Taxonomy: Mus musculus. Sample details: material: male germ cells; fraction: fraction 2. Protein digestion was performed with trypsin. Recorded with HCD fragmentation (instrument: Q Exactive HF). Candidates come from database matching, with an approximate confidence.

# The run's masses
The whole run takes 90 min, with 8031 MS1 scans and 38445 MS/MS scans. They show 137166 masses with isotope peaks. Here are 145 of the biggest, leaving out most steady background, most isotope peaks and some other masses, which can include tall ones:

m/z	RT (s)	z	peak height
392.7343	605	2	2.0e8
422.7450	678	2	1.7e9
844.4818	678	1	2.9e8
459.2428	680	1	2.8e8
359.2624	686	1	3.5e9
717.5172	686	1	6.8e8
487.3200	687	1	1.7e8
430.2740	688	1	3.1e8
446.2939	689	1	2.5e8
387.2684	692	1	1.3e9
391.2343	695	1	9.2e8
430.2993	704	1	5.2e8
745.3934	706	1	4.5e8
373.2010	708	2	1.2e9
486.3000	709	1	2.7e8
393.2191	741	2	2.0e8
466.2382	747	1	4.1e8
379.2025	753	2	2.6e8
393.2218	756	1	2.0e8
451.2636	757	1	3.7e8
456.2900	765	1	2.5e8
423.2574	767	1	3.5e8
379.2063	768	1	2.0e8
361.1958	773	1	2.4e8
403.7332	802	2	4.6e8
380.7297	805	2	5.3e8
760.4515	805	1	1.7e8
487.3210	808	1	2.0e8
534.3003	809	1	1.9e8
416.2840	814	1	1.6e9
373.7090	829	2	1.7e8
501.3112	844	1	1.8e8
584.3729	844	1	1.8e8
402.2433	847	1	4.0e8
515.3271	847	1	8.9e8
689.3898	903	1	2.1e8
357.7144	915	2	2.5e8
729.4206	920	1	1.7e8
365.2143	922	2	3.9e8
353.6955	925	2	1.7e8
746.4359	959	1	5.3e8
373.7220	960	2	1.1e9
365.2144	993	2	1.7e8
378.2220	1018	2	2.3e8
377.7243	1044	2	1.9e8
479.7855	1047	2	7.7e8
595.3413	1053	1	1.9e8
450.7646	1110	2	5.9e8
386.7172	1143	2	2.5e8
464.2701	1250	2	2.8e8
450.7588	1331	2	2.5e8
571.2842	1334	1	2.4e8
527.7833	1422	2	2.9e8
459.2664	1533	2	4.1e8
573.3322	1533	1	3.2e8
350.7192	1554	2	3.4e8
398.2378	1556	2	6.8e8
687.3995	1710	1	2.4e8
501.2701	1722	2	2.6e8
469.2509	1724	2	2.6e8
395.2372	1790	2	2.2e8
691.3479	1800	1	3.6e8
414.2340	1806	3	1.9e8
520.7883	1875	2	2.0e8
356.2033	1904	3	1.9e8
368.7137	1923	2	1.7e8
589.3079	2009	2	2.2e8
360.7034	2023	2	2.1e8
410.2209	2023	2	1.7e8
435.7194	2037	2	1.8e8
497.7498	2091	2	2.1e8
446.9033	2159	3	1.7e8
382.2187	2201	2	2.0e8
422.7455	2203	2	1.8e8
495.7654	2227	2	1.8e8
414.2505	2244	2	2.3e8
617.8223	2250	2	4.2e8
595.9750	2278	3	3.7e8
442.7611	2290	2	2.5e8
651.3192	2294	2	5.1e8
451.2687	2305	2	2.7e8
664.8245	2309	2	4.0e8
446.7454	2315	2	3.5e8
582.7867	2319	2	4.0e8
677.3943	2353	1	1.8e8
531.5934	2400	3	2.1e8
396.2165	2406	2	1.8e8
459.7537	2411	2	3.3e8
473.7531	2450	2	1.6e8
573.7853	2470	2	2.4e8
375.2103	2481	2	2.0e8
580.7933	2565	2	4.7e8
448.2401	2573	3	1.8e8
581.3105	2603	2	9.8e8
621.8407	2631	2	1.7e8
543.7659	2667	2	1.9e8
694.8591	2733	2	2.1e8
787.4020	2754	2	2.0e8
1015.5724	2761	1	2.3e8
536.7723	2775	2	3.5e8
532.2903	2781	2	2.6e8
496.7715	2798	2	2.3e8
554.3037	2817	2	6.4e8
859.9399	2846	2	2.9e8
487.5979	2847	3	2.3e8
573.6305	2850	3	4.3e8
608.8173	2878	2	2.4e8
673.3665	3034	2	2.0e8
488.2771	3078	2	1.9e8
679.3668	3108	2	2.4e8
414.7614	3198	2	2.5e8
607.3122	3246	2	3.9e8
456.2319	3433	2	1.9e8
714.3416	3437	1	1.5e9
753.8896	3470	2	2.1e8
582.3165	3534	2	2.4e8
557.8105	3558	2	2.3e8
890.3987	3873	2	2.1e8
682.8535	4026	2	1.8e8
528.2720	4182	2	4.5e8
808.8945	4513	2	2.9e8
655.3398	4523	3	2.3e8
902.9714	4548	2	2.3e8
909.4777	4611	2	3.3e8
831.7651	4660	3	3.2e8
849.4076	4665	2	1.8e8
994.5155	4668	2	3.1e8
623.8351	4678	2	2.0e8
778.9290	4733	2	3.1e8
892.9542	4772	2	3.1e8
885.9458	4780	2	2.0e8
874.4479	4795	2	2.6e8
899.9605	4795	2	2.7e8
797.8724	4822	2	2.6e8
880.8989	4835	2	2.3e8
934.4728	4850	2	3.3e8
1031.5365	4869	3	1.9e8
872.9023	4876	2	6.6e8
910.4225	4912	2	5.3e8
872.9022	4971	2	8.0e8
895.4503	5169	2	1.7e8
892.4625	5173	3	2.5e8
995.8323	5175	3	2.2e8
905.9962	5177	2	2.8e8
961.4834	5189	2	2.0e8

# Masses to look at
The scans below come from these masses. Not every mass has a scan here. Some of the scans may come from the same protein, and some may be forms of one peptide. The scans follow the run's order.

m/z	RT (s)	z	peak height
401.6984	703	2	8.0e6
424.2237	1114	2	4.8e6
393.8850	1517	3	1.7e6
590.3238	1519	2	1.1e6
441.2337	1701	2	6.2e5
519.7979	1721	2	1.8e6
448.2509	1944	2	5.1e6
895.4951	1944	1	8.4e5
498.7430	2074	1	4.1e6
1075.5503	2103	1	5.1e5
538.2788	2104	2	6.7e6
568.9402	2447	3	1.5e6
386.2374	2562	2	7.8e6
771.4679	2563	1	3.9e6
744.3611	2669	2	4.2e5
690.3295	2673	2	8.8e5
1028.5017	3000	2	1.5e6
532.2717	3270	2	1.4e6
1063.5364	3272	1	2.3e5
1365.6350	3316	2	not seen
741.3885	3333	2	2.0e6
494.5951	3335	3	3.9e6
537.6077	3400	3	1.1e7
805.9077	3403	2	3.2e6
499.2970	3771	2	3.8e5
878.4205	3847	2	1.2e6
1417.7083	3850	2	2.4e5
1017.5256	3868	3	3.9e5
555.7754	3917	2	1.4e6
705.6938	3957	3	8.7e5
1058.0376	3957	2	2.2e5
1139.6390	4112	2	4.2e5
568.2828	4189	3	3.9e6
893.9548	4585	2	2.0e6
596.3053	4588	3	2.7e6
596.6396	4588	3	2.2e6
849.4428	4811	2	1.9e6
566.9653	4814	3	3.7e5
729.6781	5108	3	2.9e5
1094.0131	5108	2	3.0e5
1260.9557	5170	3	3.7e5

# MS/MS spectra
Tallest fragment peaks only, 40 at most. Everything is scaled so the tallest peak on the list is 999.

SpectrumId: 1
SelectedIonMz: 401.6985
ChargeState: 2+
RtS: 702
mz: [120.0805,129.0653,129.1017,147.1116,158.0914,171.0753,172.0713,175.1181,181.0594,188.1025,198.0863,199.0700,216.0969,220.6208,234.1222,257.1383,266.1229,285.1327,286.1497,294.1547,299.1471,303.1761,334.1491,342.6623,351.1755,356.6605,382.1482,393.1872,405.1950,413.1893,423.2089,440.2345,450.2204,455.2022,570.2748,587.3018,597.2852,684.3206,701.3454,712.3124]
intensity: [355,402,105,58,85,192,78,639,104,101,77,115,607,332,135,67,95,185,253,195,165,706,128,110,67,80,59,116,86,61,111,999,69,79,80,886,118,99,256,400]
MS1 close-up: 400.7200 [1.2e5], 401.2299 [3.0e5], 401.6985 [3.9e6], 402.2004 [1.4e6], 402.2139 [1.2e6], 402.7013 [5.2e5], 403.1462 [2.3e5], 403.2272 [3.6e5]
Assignment: QSDDLPK
Confidence in the match: 30%
Protein: HAUS augmin-like complex subunit 7 (Haus7, Q8BKT8), if the peptide is right
What each peak is: y5 (587.30), b2 (216.10), y5++ (294.15), prec-NH3++ (393.19), b2-NH3 (199.07), y1-H2O (129.10), a2 (188.10), y5-NH3 (570.27), b2-H2O (198.09), y1 (147.11)

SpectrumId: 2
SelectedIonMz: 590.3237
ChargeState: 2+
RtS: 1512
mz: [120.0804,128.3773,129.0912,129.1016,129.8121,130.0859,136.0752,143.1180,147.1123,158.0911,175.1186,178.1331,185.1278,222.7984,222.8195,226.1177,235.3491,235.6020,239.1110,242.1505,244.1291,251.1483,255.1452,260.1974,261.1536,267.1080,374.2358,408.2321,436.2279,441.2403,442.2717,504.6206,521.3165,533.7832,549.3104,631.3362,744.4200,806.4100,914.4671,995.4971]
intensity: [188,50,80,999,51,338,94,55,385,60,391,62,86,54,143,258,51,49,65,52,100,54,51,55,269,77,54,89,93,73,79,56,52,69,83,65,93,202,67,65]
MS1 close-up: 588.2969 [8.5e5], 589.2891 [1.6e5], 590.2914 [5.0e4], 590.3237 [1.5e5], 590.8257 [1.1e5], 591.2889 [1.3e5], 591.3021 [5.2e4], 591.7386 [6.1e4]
Assignment: IANHLQELNK
Confidence in the match: 99%
Protein: BAG family molecular chaperone regulator 1 (Bag1, Q60739)
What each peak is: y1-H2O (129.10), y1 (147.11), y1-NH3 (130.09), y2 (261.15), b7 (806.41), y2-NH3 (244.13), b4 (436.23), y6 (744.42), a4 (408.23), b2 (185.13), b5 (549.31), y7++ (441.24), y9++ (533.78), y5 (631.34), y3 (374.24), a5 (521.32)

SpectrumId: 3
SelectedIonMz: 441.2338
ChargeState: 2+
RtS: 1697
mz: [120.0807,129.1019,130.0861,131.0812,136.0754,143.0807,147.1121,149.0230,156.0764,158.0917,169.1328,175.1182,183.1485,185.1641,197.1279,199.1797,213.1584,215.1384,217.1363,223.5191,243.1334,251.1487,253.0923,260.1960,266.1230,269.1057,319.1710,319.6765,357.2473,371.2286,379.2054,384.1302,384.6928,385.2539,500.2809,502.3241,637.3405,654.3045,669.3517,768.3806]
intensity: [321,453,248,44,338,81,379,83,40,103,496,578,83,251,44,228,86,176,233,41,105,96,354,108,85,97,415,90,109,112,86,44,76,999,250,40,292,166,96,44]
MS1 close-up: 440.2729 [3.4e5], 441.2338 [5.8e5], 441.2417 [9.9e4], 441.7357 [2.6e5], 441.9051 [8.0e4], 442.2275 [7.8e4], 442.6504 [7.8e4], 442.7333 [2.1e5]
Assignment: LMHDPLR
Confidence in the match: 98%
Protein: Dual E2 ubiquitin-conjugating enzyme/E3 ubiquitin-protein ligase BIRC6 (Birc6, O88738)
What each peak is: y3 (385.25), y1 (175.12), y5++ (319.17), y5 (637.34), y4 (500.28), a2 (217.14), y1-NH3 (158.09), y6++ (384.69), int. MHD (384.13), y6 (768.38)

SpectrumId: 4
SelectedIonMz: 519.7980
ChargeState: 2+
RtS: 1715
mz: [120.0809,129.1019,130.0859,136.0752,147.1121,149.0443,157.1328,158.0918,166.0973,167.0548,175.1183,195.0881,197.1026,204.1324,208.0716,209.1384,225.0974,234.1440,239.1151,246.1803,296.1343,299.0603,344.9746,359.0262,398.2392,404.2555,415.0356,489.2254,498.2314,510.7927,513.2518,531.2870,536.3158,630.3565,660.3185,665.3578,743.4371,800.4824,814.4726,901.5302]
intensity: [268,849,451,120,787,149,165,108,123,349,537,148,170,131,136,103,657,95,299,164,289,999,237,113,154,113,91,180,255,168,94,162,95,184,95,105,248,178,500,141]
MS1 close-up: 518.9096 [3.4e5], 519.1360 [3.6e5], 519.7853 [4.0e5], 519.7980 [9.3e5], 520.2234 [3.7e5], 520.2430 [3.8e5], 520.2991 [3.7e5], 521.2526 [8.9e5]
Assignment: HTALLEQVK
Confidence in the match: 99%
Protein: Activating transcription factor 7-interacting protein 2 (Atf7ip2, Q3UL97)
What each peak is: y1-H2O (129.10), y1 (147.11), y1-NH3 (130.09), b2 (239.12), y7 (800.48), prec-H2O++ (510.79), y2 (246.18), y8 (901.53), b6 (665.36), b5 (536.32)

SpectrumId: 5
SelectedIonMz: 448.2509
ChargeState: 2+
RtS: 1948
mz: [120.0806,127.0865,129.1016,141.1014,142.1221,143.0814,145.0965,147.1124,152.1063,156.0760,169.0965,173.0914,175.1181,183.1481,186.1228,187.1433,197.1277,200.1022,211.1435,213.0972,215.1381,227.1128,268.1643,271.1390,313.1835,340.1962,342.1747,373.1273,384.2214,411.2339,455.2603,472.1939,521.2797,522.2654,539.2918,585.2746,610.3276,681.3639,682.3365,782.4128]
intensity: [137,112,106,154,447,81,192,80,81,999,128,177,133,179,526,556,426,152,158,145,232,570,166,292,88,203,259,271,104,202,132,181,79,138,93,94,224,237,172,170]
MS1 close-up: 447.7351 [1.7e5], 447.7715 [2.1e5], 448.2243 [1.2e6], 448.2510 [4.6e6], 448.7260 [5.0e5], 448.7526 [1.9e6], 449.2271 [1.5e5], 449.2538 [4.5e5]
Assignment: ITAAQALAH
Confidence in the match: 95%
Runners-up: LTAAQALAH (5%)
These differ only by I and L, which have the same mass.
Protein: Mitogen-activated protein kinase 14 (Mapk14, P47811) (or a close relative)
What each peak is for the leading candidate: y1 (156.08), y2 (227.11), a2 (187.14), b2-H2O (197.13), int. AAQ (271.14), int. AAQA (342.17), y7 (681.36), b2 (215.14), y6 (610.33), y3 (340.20), y4 (411.23), int. TA-CO (145.10), int. TA (173.09), y8 (782.41), b3-H2O (268.16), int. AQ (200.10), y5-NH3 (522.27), int. AQAL (384.22), y5 (539.29), int. QAL (313.18), int. AA (143.08)

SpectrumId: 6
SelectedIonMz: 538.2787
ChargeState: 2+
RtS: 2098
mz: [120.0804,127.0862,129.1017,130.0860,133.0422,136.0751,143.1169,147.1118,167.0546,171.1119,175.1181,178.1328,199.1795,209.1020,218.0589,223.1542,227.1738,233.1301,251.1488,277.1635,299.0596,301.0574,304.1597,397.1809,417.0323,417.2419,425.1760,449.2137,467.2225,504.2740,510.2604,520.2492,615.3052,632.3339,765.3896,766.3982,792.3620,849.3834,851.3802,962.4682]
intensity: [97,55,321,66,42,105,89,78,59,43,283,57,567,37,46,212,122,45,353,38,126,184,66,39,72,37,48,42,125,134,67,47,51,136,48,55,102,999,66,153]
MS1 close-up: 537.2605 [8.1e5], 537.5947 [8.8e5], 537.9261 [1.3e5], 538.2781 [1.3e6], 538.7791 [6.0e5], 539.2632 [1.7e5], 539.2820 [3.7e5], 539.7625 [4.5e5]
Assignment: LLGC[Carbamidomethyl]QSIER
Confidence in the match: 99%
Protein: Protein ELYS (Ahctf1, Q8CJF7)
What each peak is: y7 (849.38), a2 (199.18), y1 (175.12), y8 (962.47), y5 (632.33), y4 (504.27), b2 (227.17), y6 (792.36), int. LG-CO (143.12), y2 (304.16), y5-NH3 (615.31), int. GC[Carbamidomethyl] (218.06), int. LG (171.11), imm. C(cam) (133.04), y3 (417.24)

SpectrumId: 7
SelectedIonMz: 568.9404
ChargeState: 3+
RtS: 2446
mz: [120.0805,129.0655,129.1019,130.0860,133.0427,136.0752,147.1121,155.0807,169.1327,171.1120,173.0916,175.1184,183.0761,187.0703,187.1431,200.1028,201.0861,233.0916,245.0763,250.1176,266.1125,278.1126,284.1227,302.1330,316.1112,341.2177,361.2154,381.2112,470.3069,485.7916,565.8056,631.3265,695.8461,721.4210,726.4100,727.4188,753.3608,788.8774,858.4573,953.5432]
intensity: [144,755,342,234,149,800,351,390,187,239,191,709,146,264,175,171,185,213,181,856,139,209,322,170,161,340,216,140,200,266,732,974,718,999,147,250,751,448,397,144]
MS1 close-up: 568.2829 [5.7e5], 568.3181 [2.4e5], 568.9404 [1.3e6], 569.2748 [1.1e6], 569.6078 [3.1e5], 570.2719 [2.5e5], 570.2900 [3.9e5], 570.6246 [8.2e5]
Assignment: GAADEMC[Carbamidomethyl]SSGLRPVVR
Confidence in the match: 99%
Protein: Dual E2 ubiquitin-conjugating enzyme/E3 ubiquitin-protein ligase BIRC6 (Birc6, O88738)
What each peak is: y11++ (631.33), b2 (129.07), y13++ (753.36), y10++ (565.81), y12++ (695.85), y1 (175.12), y14++ (788.88), y9++ (485.79), int. AD (187.07), int. GL (171.11), y4 (470.31), int. DE (245.08), b3 (200.10), int. ADE (316.11), imm. C(cam) (133.04), y9-NH3 (953.54)

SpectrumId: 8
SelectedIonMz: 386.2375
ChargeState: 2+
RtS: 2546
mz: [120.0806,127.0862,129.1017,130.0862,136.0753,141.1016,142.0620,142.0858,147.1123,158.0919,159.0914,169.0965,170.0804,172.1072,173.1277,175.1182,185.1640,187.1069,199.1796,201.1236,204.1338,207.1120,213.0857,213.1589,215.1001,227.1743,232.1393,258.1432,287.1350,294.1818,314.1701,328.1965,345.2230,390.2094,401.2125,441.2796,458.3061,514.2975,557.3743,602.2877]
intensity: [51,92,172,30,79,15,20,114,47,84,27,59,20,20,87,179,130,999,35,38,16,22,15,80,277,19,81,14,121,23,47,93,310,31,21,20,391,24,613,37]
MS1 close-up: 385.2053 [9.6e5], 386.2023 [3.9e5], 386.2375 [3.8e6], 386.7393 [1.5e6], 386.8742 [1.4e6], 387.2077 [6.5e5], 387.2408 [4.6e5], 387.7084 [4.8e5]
Assignment: DVVILGR
Confidence in the match: 99%
Protein: Protein O-GlcNAcase (Oga, Q9EQQ9)
What each peak is: a2 (187.11), y5 (557.37), y4 (458.31), y3 (345.22), b2 (215.10), y1 (175.12), int. VI-CO (185.16), y3-NH3 (328.20), y1-NH3 (158.09), y2 (232.14), int. VI (213.16), b3 (314.17), int. IL-CO (199.18), y4-NH3 (441.28), int. IL (227.17)

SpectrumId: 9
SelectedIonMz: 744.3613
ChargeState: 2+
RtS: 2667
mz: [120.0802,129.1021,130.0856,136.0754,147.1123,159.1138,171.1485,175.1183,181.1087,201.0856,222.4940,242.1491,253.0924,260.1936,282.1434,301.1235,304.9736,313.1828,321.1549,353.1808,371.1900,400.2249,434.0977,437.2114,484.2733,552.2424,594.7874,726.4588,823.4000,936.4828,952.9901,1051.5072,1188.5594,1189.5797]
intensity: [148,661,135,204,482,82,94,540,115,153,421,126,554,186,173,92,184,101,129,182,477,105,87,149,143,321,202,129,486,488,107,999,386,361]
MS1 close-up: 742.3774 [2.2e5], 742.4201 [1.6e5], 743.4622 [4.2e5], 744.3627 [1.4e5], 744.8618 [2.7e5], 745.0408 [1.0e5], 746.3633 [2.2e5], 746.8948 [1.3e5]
Assignment: [Acetyl]-ASVHDINTTQGFR
Confidence in the match: 99%
Protein: Zinc finger protein 825 (Zfp825, A0A1Y7VK00)
What each peak is: y9 (1051.51), int. HD (253.09), y1 (175.12), y8 (936.48), y7 (823.40), y10 (1188.56), b5 (552.24), y10++ (594.79), b3-H2O (282.14), b2 (201.09), b4 (437.21), imm. F (120.08)

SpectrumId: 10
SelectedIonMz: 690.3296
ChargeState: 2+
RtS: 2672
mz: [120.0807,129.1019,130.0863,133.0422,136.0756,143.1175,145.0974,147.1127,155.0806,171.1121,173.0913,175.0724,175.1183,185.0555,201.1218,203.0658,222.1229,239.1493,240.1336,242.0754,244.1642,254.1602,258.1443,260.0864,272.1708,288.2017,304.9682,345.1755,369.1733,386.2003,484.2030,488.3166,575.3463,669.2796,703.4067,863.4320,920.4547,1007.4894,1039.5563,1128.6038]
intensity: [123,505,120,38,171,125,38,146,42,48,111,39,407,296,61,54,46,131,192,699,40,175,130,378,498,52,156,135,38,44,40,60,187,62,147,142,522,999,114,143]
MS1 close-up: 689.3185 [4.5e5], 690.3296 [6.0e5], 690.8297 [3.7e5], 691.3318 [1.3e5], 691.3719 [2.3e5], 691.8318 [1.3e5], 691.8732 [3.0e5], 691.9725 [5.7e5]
Assignment: DSGLSGC[Carbamidomethyl]QSSLLR
Confidence in the match: 99%
Protein: Transcription factor 12 (Tcf12, Q61286)
What each peak is: y9 (1007.49), b3-H2O (242.08), y8 (920.45), y1 (175.12), b3 (260.09), b2-H2O (185.06), int. SGL-H2O (240.13), y5 (575.35), y6 (703.41), y7 (863.43), int. SGLS (345.18), int. SGL (258.14), int. GL-CO (143.12), int. LS (201.12), y4 (488.32), b2 (203.07), y2 (288.20), int. GL (171.11), a2 (175.07), imm. C(cam) (133.04)

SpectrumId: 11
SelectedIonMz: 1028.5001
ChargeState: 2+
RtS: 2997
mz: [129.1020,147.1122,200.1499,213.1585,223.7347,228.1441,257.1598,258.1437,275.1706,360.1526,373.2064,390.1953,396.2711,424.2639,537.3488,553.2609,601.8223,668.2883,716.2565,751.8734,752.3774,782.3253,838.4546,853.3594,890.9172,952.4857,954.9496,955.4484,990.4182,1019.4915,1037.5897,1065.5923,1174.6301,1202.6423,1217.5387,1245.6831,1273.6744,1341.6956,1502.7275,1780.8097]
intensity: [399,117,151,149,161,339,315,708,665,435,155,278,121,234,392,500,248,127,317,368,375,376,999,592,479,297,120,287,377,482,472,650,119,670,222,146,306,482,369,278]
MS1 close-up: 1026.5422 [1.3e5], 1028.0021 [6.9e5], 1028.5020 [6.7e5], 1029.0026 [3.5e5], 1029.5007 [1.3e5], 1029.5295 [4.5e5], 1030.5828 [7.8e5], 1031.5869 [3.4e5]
Assignment: RAPVIWDNIHANDYDQK selected as M+1
Confidence in the match: 99%
Protein: Protein O-GlcNAcase (Oga, Q9EQQ9)
What each peak is: b7 (838.45), y2-NH3 (258.14), b10 (1202.64), y2 (275.17), b9 (1065.59), y7 (853.36), y4 (553.26), prec-NH3++ (1019.49), b15++ (890.92), a9 (1037.59), y1-H2O (129.10), b5 (537.35), y8 (990.42), y6 (782.33), b13++ iso1 (752.38), b13 (1502.73), b13++ (751.87), b2 (228.14), y2-H2O (257.16), b11 (1273.67), b8 (952.49), b16++ iso1 (955.45), b15 (1780.81), y3 (390.20), b10++ (601.82), b4 (424.26), y10 (1217.54), a2 (200.15), int. VI (213.16), a11 (1245.68), y5 (668.29), a4 (396.27), b16++ (954.95), y1 (147.11)

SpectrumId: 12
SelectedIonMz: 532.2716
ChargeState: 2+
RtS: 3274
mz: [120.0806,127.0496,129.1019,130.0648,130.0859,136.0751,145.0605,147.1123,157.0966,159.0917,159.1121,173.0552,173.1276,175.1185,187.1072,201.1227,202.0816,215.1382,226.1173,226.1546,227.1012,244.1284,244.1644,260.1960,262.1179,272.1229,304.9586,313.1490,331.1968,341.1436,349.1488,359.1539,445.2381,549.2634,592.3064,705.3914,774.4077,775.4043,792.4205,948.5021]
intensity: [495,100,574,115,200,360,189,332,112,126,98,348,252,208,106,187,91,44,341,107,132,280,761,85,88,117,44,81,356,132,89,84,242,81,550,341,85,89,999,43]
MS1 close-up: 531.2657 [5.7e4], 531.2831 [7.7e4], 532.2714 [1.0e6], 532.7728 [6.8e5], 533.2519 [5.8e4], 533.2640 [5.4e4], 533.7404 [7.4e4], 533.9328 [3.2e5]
Assignment: N[Deamidated]GVSLFNSPK
Confidence in the match: 99%
Protein: Protein ELYS (Ahctf1, Q8CJF7)
What each peak is: y7 (792.42), y2 (244.16), y1-H2O (129.10), y5 (592.31), imm. F (120.08), y3 (331.20), b2 (173.06), y6 (705.39), y1 (147.11), a3 (244.13), int. SL-CO (173.13), y4 (445.24), y1-NH3 (130.09), a2 (145.06), int. SL (201.12), b4-H2O (341.14), b3 (272.12), int. GV (157.10), y2-H2O (226.15), int. VS (187.11), int. VS-CO (159.11), int. NS (202.08), int. FNS (349.15), int. FN (262.12), y7-H2O (774.41), b4 (359.15), y9 (948.50)

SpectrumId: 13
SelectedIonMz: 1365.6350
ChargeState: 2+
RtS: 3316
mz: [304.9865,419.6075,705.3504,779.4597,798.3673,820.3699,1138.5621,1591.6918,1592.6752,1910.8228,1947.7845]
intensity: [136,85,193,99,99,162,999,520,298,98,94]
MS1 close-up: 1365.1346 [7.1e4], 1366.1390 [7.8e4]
Assignment: RVPVSQPGMADPHQFFDDTSSAPSR selected as M+1
Confidence in the match: 60%
Protein: Protein YIF1B (Yif1b, Q9CX30), if the peptide is right
What each peak is: b11 (1138.56), y14 (1591.69), y7 (705.35), y8 (820.37)

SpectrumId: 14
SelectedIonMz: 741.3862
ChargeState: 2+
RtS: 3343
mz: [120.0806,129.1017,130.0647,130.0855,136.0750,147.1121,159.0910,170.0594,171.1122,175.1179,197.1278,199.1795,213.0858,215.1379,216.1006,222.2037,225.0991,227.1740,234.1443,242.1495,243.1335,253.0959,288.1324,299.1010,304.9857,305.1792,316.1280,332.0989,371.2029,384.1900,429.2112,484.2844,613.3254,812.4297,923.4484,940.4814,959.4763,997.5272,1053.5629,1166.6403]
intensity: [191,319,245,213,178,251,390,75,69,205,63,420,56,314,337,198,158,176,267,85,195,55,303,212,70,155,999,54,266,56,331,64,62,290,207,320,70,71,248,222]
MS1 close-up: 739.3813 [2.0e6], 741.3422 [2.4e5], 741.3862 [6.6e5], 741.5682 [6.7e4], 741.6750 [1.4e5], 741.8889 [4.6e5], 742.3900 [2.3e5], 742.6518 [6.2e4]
Assignment: WELIQAQELHSK
Confidence in the match: 99%
Protein: Nesprin-2 (Syne2, Q6ZWQ0)
What each peak is: b2 (316.13), int. LI-CO (199.18), imm. W (159.09), b3 (429.21), y8 (940.48), y1-H2O (129.10), int. EL-CO (215.14), a2 (288.13), y7 (812.43), y2 (234.14), y3 (371.20), y1 (147.11), y9 (1053.56), y10 (1166.64), y1-NH3 (130.09), y8-NH3 (923.45), int. EL (243.13), int. LI (227.17), int. HS (225.10), int. IQ (242.15), y4 (484.28), y5 (613.33)

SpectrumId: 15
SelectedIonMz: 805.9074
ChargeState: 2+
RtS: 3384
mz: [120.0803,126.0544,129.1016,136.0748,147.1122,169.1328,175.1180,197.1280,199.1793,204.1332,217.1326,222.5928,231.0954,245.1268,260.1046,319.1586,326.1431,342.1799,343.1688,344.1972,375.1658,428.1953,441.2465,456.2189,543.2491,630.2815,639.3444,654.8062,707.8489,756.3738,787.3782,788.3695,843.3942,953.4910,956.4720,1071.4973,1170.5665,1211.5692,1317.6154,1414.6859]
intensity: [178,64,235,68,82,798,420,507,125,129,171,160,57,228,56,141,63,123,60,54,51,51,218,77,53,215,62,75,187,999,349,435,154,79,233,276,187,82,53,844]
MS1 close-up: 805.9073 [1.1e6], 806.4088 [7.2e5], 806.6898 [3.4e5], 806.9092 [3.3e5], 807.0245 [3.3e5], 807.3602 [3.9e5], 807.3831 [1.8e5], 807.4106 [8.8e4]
Assignment: VPPFVDLNVSSHDGK
Confidence in the match: 99%
Protein: ATP-dependent RNA helicase DDX18 (Ddx18, Q8K363)
What each peak is: y14++ (756.37), y13 (1414.69), a2 (169.13), b2 (197.13), y10 (1071.50), y1-H2O (129.10), y9 (956.47), int. PF (245.13), b4 (441.25), y6 (630.28), y11 (1170.57), y13++ (707.85), imm. F (120.08), int. PF-CO (217.13), y8 (843.39), y3 (319.16), y2 (204.13), int. PPF (342.18), y1 (147.11), y4 (456.22), int. PFV (344.20), y5 (543.25)

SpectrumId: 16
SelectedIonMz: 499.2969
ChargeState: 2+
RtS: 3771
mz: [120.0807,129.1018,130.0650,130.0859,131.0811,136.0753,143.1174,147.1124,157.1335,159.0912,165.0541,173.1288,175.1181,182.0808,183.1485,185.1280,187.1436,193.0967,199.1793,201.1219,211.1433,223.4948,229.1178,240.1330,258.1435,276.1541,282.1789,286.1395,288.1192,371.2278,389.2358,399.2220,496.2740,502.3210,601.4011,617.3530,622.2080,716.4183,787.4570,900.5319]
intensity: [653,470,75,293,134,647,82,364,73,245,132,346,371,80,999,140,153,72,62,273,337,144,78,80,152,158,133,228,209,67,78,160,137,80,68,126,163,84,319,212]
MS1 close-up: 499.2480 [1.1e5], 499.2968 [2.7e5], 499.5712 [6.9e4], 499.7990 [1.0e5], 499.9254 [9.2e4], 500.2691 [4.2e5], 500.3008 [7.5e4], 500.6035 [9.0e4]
Assignment: PLAVDLLEK
Confidence in the match: 99%
Protein: Mitogen-activated protein kinase 14 (Mapk14, P47811)
What each peak is: a2 (183.15), y1-H2O (129.10), y1 (147.11), b2 (211.14), y7 (787.46), y1-NH3 (130.09), int. DL-CO (201.12), int. AVD (286.14), y8 (900.53), int. LAVD (399.22), y2 (276.15), y2-H2O (258.14), int. LA (185.13), b5 (496.27), b3 (282.18), y5 (617.35), y6 (716.42), y4 (502.32), int. DL (229.12), y3 (389.24), int. LA-CO (157.13), y3-H2O (371.23)

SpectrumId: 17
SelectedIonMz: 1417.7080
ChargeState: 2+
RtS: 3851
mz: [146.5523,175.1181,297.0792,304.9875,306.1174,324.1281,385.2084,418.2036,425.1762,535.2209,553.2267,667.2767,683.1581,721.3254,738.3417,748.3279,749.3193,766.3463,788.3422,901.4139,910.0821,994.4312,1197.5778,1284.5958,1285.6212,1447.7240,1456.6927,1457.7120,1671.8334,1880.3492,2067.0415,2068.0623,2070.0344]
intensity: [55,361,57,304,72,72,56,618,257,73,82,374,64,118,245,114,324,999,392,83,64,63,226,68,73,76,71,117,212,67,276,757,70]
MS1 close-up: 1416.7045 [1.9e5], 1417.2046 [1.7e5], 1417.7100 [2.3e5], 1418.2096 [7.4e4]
Assignment: GEHTQNVPLSVTLATSPAQLPSADGADR selected as M+2
Confidence in the match: 90%
Protein: Dual E2 ubiquitin-conjugating enzyme/E3 ubiquitin-protein ligase BIRC6 (Birc6, O88738)
What each peak is: b7 (766.35), y21 iso1 (2068.06), y4 (418.20), y8 (788.34), b6 (667.28), y1 (175.12), b7-NH3 (749.32), y21 (2067.04), b4 (425.18), y12 (1197.58), b7-H2O (748.33), y9 (901.41), b5 (553.23), b14 (1447.72), b5-H2O (535.22), b3-H2O (306.12), b3 (324.13), y15 (1456.69), y13 (1284.60)

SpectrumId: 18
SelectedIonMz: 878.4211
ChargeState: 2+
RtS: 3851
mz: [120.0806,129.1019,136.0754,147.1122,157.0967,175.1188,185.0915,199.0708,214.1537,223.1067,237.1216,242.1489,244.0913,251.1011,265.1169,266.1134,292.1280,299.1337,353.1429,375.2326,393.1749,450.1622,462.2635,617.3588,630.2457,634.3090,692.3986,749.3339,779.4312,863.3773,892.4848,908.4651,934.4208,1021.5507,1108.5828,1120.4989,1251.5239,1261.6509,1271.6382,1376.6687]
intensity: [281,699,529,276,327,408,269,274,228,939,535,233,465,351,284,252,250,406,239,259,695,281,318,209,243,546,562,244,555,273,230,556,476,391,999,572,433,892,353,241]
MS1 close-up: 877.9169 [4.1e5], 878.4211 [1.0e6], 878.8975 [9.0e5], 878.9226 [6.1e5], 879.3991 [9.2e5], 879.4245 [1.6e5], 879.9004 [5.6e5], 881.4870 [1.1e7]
Assignment: EGPSNYSIESPSFTLK
Confidence in the match: 90%
Protein: Activating transcription factor 7-interacting protein 2 (Atf7ip2, Q3UL97)
What each peak is: y10 (1108.58), y1-H2O (129.10), y6 (692.40), y8 (908.47), y7 (779.43), imm. Y (136.08), int. PSN (299.13), y9 (1021.55), y11 (1271.64), imm. F (120.08), y1 (147.11), b3-H2O (266.11), b6-H2O (630.25), b4-H2O (353.14)

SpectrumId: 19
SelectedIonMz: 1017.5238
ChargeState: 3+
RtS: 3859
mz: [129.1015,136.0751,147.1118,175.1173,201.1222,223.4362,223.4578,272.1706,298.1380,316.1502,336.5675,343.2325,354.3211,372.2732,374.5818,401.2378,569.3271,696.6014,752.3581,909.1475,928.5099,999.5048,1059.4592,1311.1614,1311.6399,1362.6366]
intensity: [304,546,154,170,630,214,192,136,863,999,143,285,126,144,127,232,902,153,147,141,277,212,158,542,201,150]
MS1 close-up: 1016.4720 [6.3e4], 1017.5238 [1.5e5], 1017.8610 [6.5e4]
Assignment: VTDLPSAVTADQESHKVETLPYVPEPVK selected as M+1
Confidence in the match: 90%
Protein: Protein ELYS (Ahctf1, Q8CJF7)
What each peak is: b3 (316.15), y5 (569.33), b3-H2O (298.14), b2 (201.12), imm. Y (136.08), y24++ (1311.16), y1-H2O (129.10), y3 (343.23), y8 (928.51), y1 (147.11)

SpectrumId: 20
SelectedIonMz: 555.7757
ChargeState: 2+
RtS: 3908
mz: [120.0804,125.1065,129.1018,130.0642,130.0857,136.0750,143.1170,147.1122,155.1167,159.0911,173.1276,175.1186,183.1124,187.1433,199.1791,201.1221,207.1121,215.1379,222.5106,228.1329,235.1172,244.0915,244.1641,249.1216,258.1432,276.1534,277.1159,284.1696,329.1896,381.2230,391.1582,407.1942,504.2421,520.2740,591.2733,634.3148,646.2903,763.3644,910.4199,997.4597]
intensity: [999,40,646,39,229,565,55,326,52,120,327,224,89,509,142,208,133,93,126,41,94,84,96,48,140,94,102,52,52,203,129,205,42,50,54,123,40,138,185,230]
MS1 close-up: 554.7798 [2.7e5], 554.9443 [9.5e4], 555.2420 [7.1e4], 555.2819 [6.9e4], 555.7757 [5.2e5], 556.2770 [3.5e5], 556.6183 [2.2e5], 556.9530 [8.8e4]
Assignment: LSFENIMEK
Confidence in the match: 99%
Protein: Nesprin-2 (Syne2, Q6ZWQ0)
What each peak is: imm. F (120.08), y1-H2O (129.10), a2 (173.13), y1 (147.11), y8 (997.46), y1-NH3 (130.09), b2 (201.12), y3 (407.19), y7 (910.42), y2-H2O (258.14), y6 (763.36), int. FEN (391.16), y5 (634.31), int. FE (277.12), y2 (276.15), b2-H2O (183.11), int. EN (244.09), b5 (591.27), y4 (520.27), int. FE-CO (249.12), int. FENI (504.24), int. NI (228.13)

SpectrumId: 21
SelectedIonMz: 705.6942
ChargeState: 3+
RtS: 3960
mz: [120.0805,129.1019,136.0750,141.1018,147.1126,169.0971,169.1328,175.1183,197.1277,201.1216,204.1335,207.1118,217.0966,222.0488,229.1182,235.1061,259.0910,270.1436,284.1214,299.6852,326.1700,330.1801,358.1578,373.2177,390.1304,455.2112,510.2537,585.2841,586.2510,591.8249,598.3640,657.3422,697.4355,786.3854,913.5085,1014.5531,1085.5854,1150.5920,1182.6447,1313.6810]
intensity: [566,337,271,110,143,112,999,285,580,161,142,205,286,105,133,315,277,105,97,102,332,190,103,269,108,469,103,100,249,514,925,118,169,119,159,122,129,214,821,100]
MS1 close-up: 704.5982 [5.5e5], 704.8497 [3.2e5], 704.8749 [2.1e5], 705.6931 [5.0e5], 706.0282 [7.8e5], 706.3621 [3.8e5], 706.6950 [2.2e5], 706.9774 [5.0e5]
Assignment: FSLPVEEMPATSEVPKPTR
Confidence in the match: 99%
Protein: Nesprin-2 (Syne2, Q6ZWQ0)
What each peak is: int. PV-CO (169.13), y5 (598.36), y11 (1182.64), int. PV (197.13), imm. F (120.08), y11++ (591.82), int. PVEE (455.21), int. PVE (326.17), b2 (235.11), b2-H2O (217.10), y1 (175.12), int. EE (259.09), y3 (373.22), int. PVEEM (586.25), a2 (207.11), b3-H2O (330.18), y6 (697.44), int. SL (201.12), y8 (913.51), int. VE (229.12), y10 (1085.59), y9 (1014.55), y14++ (786.39), y12++ (657.34), int. PA (169.10), int. PA-CO (141.10), int. EEM (390.13), int. PAT (270.14), int. VEE (358.16), y5++ (299.69), y12 (1313.68), int. PATSEV (585.28)

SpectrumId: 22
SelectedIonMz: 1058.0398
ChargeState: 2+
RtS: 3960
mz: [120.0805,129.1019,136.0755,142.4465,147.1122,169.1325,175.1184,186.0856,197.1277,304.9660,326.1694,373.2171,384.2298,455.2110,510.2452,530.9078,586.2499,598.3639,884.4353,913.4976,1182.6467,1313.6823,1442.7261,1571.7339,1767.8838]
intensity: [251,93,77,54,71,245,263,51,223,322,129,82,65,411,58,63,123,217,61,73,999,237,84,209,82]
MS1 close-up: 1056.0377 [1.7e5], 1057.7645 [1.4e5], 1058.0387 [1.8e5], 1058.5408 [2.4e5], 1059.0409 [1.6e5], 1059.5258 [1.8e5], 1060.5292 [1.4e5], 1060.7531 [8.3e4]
Same neutral mass as scan 21, in a different charge state and at about the same time. The peaks in common include scan 21's y1, y3, y5, y8, y11 and y12.
Assignment: FSLPVEEMPATSEVPKPTR
Confidence in the match: 90%
Protein: Nesprin-2 (Syne2, Q6ZWQ0)
What each peak is: y11 (1182.65), int. PVEE (455.21), y1 (175.12), imm. F (120.08), int. PV-CO (169.13), y12 (1313.68), int. PV (197.13), y5 (598.36), int. PVE (326.17), int. PVEEM (586.25), y13 (1442.73), y16 (1767.88), y3 (373.22), y8 (913.50), y16++ (884.44)

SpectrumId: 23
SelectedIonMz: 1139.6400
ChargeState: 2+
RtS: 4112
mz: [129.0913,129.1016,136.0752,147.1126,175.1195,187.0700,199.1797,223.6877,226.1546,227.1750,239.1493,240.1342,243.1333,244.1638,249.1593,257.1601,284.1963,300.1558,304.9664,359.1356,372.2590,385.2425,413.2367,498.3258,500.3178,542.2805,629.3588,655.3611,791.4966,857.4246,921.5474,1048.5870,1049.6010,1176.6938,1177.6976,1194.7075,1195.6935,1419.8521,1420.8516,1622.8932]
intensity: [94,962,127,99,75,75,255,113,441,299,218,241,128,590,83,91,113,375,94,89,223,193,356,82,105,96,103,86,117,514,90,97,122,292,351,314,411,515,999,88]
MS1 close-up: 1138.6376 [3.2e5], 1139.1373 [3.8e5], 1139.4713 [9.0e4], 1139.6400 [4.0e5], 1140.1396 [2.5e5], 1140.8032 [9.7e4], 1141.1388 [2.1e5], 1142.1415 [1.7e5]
Assignment: LLGELESDPKPLEIIEQKPK selected as M+2
Confidence in the match: 99%
Protein: Protein ELYS (Ahctf1, Q8CJF7)
What each peak is: y12 iso1 (1420.85), y1-H2O (129.10), y2 (244.16), y12 (1419.85), b8 (857.42), y2-H2O (226.15), int. LGE (300.16), b4 (413.24), y10-H2O iso1 (1177.70), y10 (1194.71), b2 (227.18), y10-H2O (1176.69), a2 (199.18), y3 (372.26), a4 (385.24), int. EL (243.13), b3 (284.20), y4 (500.32), y5 (629.36), y1 (147.11), int. QK (257.16), b6 (655.36), int. GE (187.07)

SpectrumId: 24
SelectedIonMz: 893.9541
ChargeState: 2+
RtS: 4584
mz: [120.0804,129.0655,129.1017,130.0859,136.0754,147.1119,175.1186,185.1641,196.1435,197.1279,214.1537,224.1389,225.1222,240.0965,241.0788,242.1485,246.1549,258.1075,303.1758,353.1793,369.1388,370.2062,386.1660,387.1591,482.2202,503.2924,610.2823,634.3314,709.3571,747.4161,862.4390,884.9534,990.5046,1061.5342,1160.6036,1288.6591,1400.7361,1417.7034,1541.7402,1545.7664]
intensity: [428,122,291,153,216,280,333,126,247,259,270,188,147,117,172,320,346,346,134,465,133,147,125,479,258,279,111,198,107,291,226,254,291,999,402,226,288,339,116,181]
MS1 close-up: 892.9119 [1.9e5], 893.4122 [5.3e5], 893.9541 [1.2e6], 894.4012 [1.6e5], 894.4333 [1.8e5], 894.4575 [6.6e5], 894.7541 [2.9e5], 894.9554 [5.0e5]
Assignment: QLQEQVAQDLMSLQR
Confidence in the match: 99%
Protein: Nesprin-2 (Syne2, Q6ZWQ0)
What each peak is: y9 (1061.53), b3-NH3 (353.18), y10 (1160.60), int. QE (258.11), y12 (1417.70), y1 (175.12), b2 (242.15), y6 (747.42), y8 (990.50), y4 (503.29), a2 (214.15), b4-NH3 (482.22), prec-H2O++ (884.95), y7 (862.44), y11 (1288.66), y5 (634.33), b2-H2O (224.14), y13 (1545.77), b2-NH3 (225.12), b3 (370.21), y2 (303.18), int. QEQ (386.17), int. QE-H2O (240.10), b5-NH3 (610.28), y12++ (709.36)

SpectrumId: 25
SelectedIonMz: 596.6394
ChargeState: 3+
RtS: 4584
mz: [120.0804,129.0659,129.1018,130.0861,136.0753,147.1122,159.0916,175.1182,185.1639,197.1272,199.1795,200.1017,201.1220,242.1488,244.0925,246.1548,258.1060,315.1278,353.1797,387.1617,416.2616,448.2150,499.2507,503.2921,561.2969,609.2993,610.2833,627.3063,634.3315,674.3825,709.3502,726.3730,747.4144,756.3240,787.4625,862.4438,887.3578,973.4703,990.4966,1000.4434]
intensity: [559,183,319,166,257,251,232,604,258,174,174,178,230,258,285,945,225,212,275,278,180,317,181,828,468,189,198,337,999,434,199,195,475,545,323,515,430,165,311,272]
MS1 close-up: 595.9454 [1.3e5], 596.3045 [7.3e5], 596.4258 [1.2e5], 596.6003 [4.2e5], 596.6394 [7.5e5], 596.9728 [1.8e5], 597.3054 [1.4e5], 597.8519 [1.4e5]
Assignment: QLQEQVAQDLMSLQR selected as M+1
Confidence in the match: 99%
Protein: Nesprin-2 (Syne2, Q6ZWQ0)
What each peak is: y5 (634.33), y4 (503.29), y1 (175.12), y7 (862.44), y6 (747.41), b5 (627.31), y8 (990.50), int. QD (244.09), b3-NH3 (353.18), b2 (242.15), int. SL (201.12), int. QE (258.11), int. AQD (315.13), y12++ (709.35), b5-NH3 (610.28), b6 (726.37), b5-H2O (609.30), b4 (499.25), y3 (416.26), int. AQ (200.10), y8-NH3 (973.47)

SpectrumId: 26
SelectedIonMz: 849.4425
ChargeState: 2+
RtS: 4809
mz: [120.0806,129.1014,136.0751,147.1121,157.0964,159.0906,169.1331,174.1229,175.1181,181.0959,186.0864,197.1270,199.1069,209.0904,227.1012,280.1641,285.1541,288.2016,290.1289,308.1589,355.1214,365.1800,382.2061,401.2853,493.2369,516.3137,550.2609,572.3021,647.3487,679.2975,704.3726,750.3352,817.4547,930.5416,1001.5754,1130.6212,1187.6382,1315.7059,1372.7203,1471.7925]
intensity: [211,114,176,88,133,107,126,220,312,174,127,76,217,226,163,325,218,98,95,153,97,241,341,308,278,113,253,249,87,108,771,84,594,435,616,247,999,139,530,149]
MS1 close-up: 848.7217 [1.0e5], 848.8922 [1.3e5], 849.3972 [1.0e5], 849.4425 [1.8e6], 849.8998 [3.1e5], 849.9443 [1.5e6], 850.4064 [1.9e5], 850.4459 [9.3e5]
Assignment: EPVGQGEALLGMDLLR
Confidence in the match: 99%
Protein: Secernin-2 (Scrn2, Q8VCA8)
What each peak is: y11 (1187.64), y6 (704.37), y9 (1001.58), y7 (817.45), y13 (1372.72), y8 (930.54), int. PVGQ (382.21), y1 (175.12), y3 (401.29), b5-H2O (493.24), b6-H2O (550.26), y10 (1130.62), b4-H2O (365.18), b2-H2O (209.09), int. VGQ (285.15), a2 (199.11), b2 (227.10), b3-H2O (308.16), y14 (1471.79), y12 (1315.71), int. VG (157.10), int. GQ (186.09), int. PV-CO (169.13), int. VG-CO (129.10), y4 (516.31), b7-H2O (679.30), y2 (288.20), y5 (647.35), b8-H2O (750.34), int. PV (197.13)

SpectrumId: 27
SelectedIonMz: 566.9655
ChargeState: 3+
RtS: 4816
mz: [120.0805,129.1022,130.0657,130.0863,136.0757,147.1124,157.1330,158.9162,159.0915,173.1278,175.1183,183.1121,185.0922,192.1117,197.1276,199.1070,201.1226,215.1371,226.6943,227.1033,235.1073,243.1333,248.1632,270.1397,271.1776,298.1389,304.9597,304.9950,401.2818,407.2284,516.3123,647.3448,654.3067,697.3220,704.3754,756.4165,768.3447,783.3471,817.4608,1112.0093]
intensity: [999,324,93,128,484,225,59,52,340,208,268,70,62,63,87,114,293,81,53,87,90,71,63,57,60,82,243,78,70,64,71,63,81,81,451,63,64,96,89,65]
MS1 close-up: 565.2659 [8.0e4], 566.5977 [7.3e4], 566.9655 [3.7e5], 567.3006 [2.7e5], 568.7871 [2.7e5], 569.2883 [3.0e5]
Assignment: EPVGQGEALLGMDLLR selected as M+1
Confidence in the match: 99%
Protein: Secernin-2 (Scrn2, Q8VCA8)
What each peak is: y6 (704.38), y1 (175.12), a2 (199.11), y7 (817.46), b2 (227.10), b7 (697.32), y4 (516.31), y3 (401.28), b8 (768.34), y5 (647.34), y2-NH3 (271.18)

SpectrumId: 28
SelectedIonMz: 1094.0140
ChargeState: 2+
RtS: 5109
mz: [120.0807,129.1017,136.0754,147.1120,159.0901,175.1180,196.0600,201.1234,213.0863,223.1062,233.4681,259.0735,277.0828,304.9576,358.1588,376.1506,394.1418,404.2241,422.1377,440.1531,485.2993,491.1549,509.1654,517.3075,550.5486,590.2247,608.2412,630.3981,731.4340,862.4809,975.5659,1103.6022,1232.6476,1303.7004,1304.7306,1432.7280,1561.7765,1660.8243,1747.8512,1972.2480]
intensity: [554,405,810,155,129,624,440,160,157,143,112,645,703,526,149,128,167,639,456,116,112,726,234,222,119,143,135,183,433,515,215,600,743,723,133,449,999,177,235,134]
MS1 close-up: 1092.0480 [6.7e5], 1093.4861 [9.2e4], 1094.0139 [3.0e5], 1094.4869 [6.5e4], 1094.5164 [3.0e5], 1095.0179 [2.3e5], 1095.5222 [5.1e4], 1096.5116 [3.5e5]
Assignment: EM[Oxidation]YSVEEAEQLMTLISAAR
Confidence in the match: 99%
Protein: Protein O-GlcNAcase (Oga, Q9EQQ9)
What each peak is: y14 (1561.78), imm. Y (136.08), y11 (1232.65), y12 (1303.70), b2 (277.08), b2-H2O (259.07), y4 (404.22), y1 (175.12), y10 (1103.60), y8 (862.48), b3-H2O (422.14), y13 (1432.73), y7 (731.43), y16 (1747.85), b4-H2O (509.17), y5 (517.31), y9 (975.57), y6 (630.40), y15 (1660.82), int. IS (201.12), b2-CH4SO (213.09), int. VEE (358.16), b5-H2O (608.24), b3-CH4SO (376.15), b3 (440.15)

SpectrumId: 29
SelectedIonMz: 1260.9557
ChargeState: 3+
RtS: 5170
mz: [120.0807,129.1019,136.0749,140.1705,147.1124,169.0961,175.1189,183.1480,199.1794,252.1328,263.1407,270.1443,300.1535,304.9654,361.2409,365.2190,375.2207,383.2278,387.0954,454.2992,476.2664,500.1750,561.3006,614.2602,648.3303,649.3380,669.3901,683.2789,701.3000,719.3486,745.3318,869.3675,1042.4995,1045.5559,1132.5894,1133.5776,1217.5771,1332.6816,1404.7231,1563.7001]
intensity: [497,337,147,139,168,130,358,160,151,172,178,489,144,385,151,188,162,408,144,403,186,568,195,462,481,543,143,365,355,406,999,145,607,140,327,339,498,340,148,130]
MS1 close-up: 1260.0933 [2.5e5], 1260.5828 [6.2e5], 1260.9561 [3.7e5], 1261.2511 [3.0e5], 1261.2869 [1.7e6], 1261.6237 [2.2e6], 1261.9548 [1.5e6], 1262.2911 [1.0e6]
Assignment: KADDSEVPSLPLGLTGAFEDTSFASLSNLVNEN[Deamidated]TLK
Confidence in the match: 85%
Protein: ATP-dependent RNA helicase DDX18 (Ddx18, Q8K363)
What each peak is: b7 (745.33), b10 (1042.50), imm. F (120.08), y6 (719.35), y12 (1332.68), y1-H2O (129.10), y10 (1132.59), y4 (476.27), y1 (147.11), y3 (361.24), b14-H2O (1404.72), y9 (1045.56)

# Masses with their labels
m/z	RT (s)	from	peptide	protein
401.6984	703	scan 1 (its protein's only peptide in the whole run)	QSDDLPK (only a guess)	Haus7, if the peptide is right (rests on one peptide)
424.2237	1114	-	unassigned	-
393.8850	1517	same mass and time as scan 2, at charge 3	IANHLQELNK	Bag1
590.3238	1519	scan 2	IANHLQELNK	Bag1
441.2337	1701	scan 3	LMHDPLR	Birc6
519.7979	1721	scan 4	HTALLEQVK	Atf7ip2
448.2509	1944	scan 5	ITAAQALAH	Mapk14 (or a close relative)
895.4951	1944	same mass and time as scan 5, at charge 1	ITAAQALAH	Mapk14 (or a close relative)
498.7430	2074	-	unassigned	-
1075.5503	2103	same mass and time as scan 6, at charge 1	LLGC[Carbamidomethyl]QSIER	Ahctf1
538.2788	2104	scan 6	LLGC[Carbamidomethyl]QSIER	Ahctf1
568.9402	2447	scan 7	GAADEMC[Carbamidomethyl]SSGLRPVVR	Birc6
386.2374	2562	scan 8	DVVILGR	Oga
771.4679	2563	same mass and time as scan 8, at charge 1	DVVILGR	Oga
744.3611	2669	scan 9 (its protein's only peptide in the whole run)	[Acetyl]-ASVHDINTTQGFR	Zfp825 (rests on one peptide)
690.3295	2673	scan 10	DSGLSGC[Carbamidomethyl]QSSLLR	Tcf12
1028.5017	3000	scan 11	RAPVIWDNIHANDYDQK selected as M+1	Oga
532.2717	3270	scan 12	N[Deamidated]GVSLFNSPK	Ahctf1
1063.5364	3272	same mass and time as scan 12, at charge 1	N[Deamidated]GVSLFNSPK	Ahctf1
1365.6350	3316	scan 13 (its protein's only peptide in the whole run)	RVPVSQPGMADPHQFFDDTSSAPSR selected as M+1 (uncertain)	Yif1b, if the peptide is right (rests on one peptide)
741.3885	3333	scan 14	WELIQAQELHSK	Syne2
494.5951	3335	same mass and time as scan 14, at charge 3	WELIQAQELHSK	Syne2
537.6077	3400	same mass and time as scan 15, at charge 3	VPPFVDLNVSSHDGK	Ddx18
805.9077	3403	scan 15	VPPFVDLNVSSHDGK	Ddx18
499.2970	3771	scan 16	PLAVDLLEK	Mapk14
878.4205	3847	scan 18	EGPSNYSIESPSFTLK	Atf7ip2
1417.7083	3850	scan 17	GEHTQNVPLSVTLATSPAQLPSADGADR selected as M+2	Birc6
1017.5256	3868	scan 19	VTDLPSAVTADQESHKVETLPYVPEPVK selected as M+1	Ahctf1
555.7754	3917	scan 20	LSFENIMEK	Syne2
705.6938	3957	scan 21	FSLPVEEMPATSEVPKPTR	Syne2
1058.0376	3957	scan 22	FSLPVEEMPATSEVPKPTR	Syne2
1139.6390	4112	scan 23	LLGELESDPKPLEIIEQKPK selected as M+2	Ahctf1
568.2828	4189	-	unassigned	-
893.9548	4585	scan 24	QLQEQVAQDLMSLQR	Syne2
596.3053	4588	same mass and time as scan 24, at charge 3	QLQEQVAQDLMSLQR	Syne2
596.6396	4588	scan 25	QLQEQVAQDLMSLQR selected as M+1	Syne2
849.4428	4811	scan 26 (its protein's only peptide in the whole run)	EPVGQGEALLGMDLLR	Scrn2 (rests on one peptide)
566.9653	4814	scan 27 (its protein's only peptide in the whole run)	EPVGQGEALLGMDLLR selected as M+1	Scrn2 (rests on one peptide)
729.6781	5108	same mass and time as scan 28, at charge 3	EM[Oxidation]YSVEEAEQLMTLISAAR	Oga
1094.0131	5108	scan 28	EM[Oxidation]YSVEEAEQLMTLISAAR	Oga
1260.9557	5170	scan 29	KADDSEVPSLPLGLTGAFEDTSFASLSNLVNEN[Deamidated]TLK	Ddx18

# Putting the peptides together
- Scans 3, 7 and 17: 3 peptides of Dual E2 ubiquitin-conjugating enzyme/E3 ubiquitin-protein ligase BIRC6 (Birc6, O88738). These scans cover residues 363-390, 1235-1250 and 1907-1913 of its 4882 residues.
- Scans 4 and 18: 2 peptides of Activating transcription factor 7-interacting protein 2 (Atf7ip2, Q3UL97). These scans cover residues 82-90 and 280-295 of its 452 residues.
- Scans 5 and 16: 2 peptides of Mitogen-activated protein kinase 14 (Mapk14, P47811). These scans cover residues 279-287 and 297-305 of its 360 residues. 1 of the peptides could also come from a close relative.
- Scans 6, 12, 19 and 23: 4 peptides of Protein ELYS (Ahctf1, Q8CJF7). These scans cover residues 351-359, 1073-1082, 1634-1661 and 2149-2168 of its 2243 residues.
- Scans 8, 11 and 28: 3 peptides of Protein O-GlcNAcase (Oga, Q9EQQ9). These scans cover residues 109-127, 273-289 and 908-914 of its 916 residues.
- Scans 14, 20, 21, 22, 24 and 25: 4 peptides of Nesprin-2 (Syne2, Q6ZWQ0). These scans cover residues 2363-2381, 3623-3631, 6520-6531 and 6740-6754 of its 6874 residues.
- Scans 15 and 29: 2 peptides of ATP-dependent RNA helicase DDX18 (Ddx18, Q8K363). These scans cover residues 147-182 and 607-621 of its 660 residues.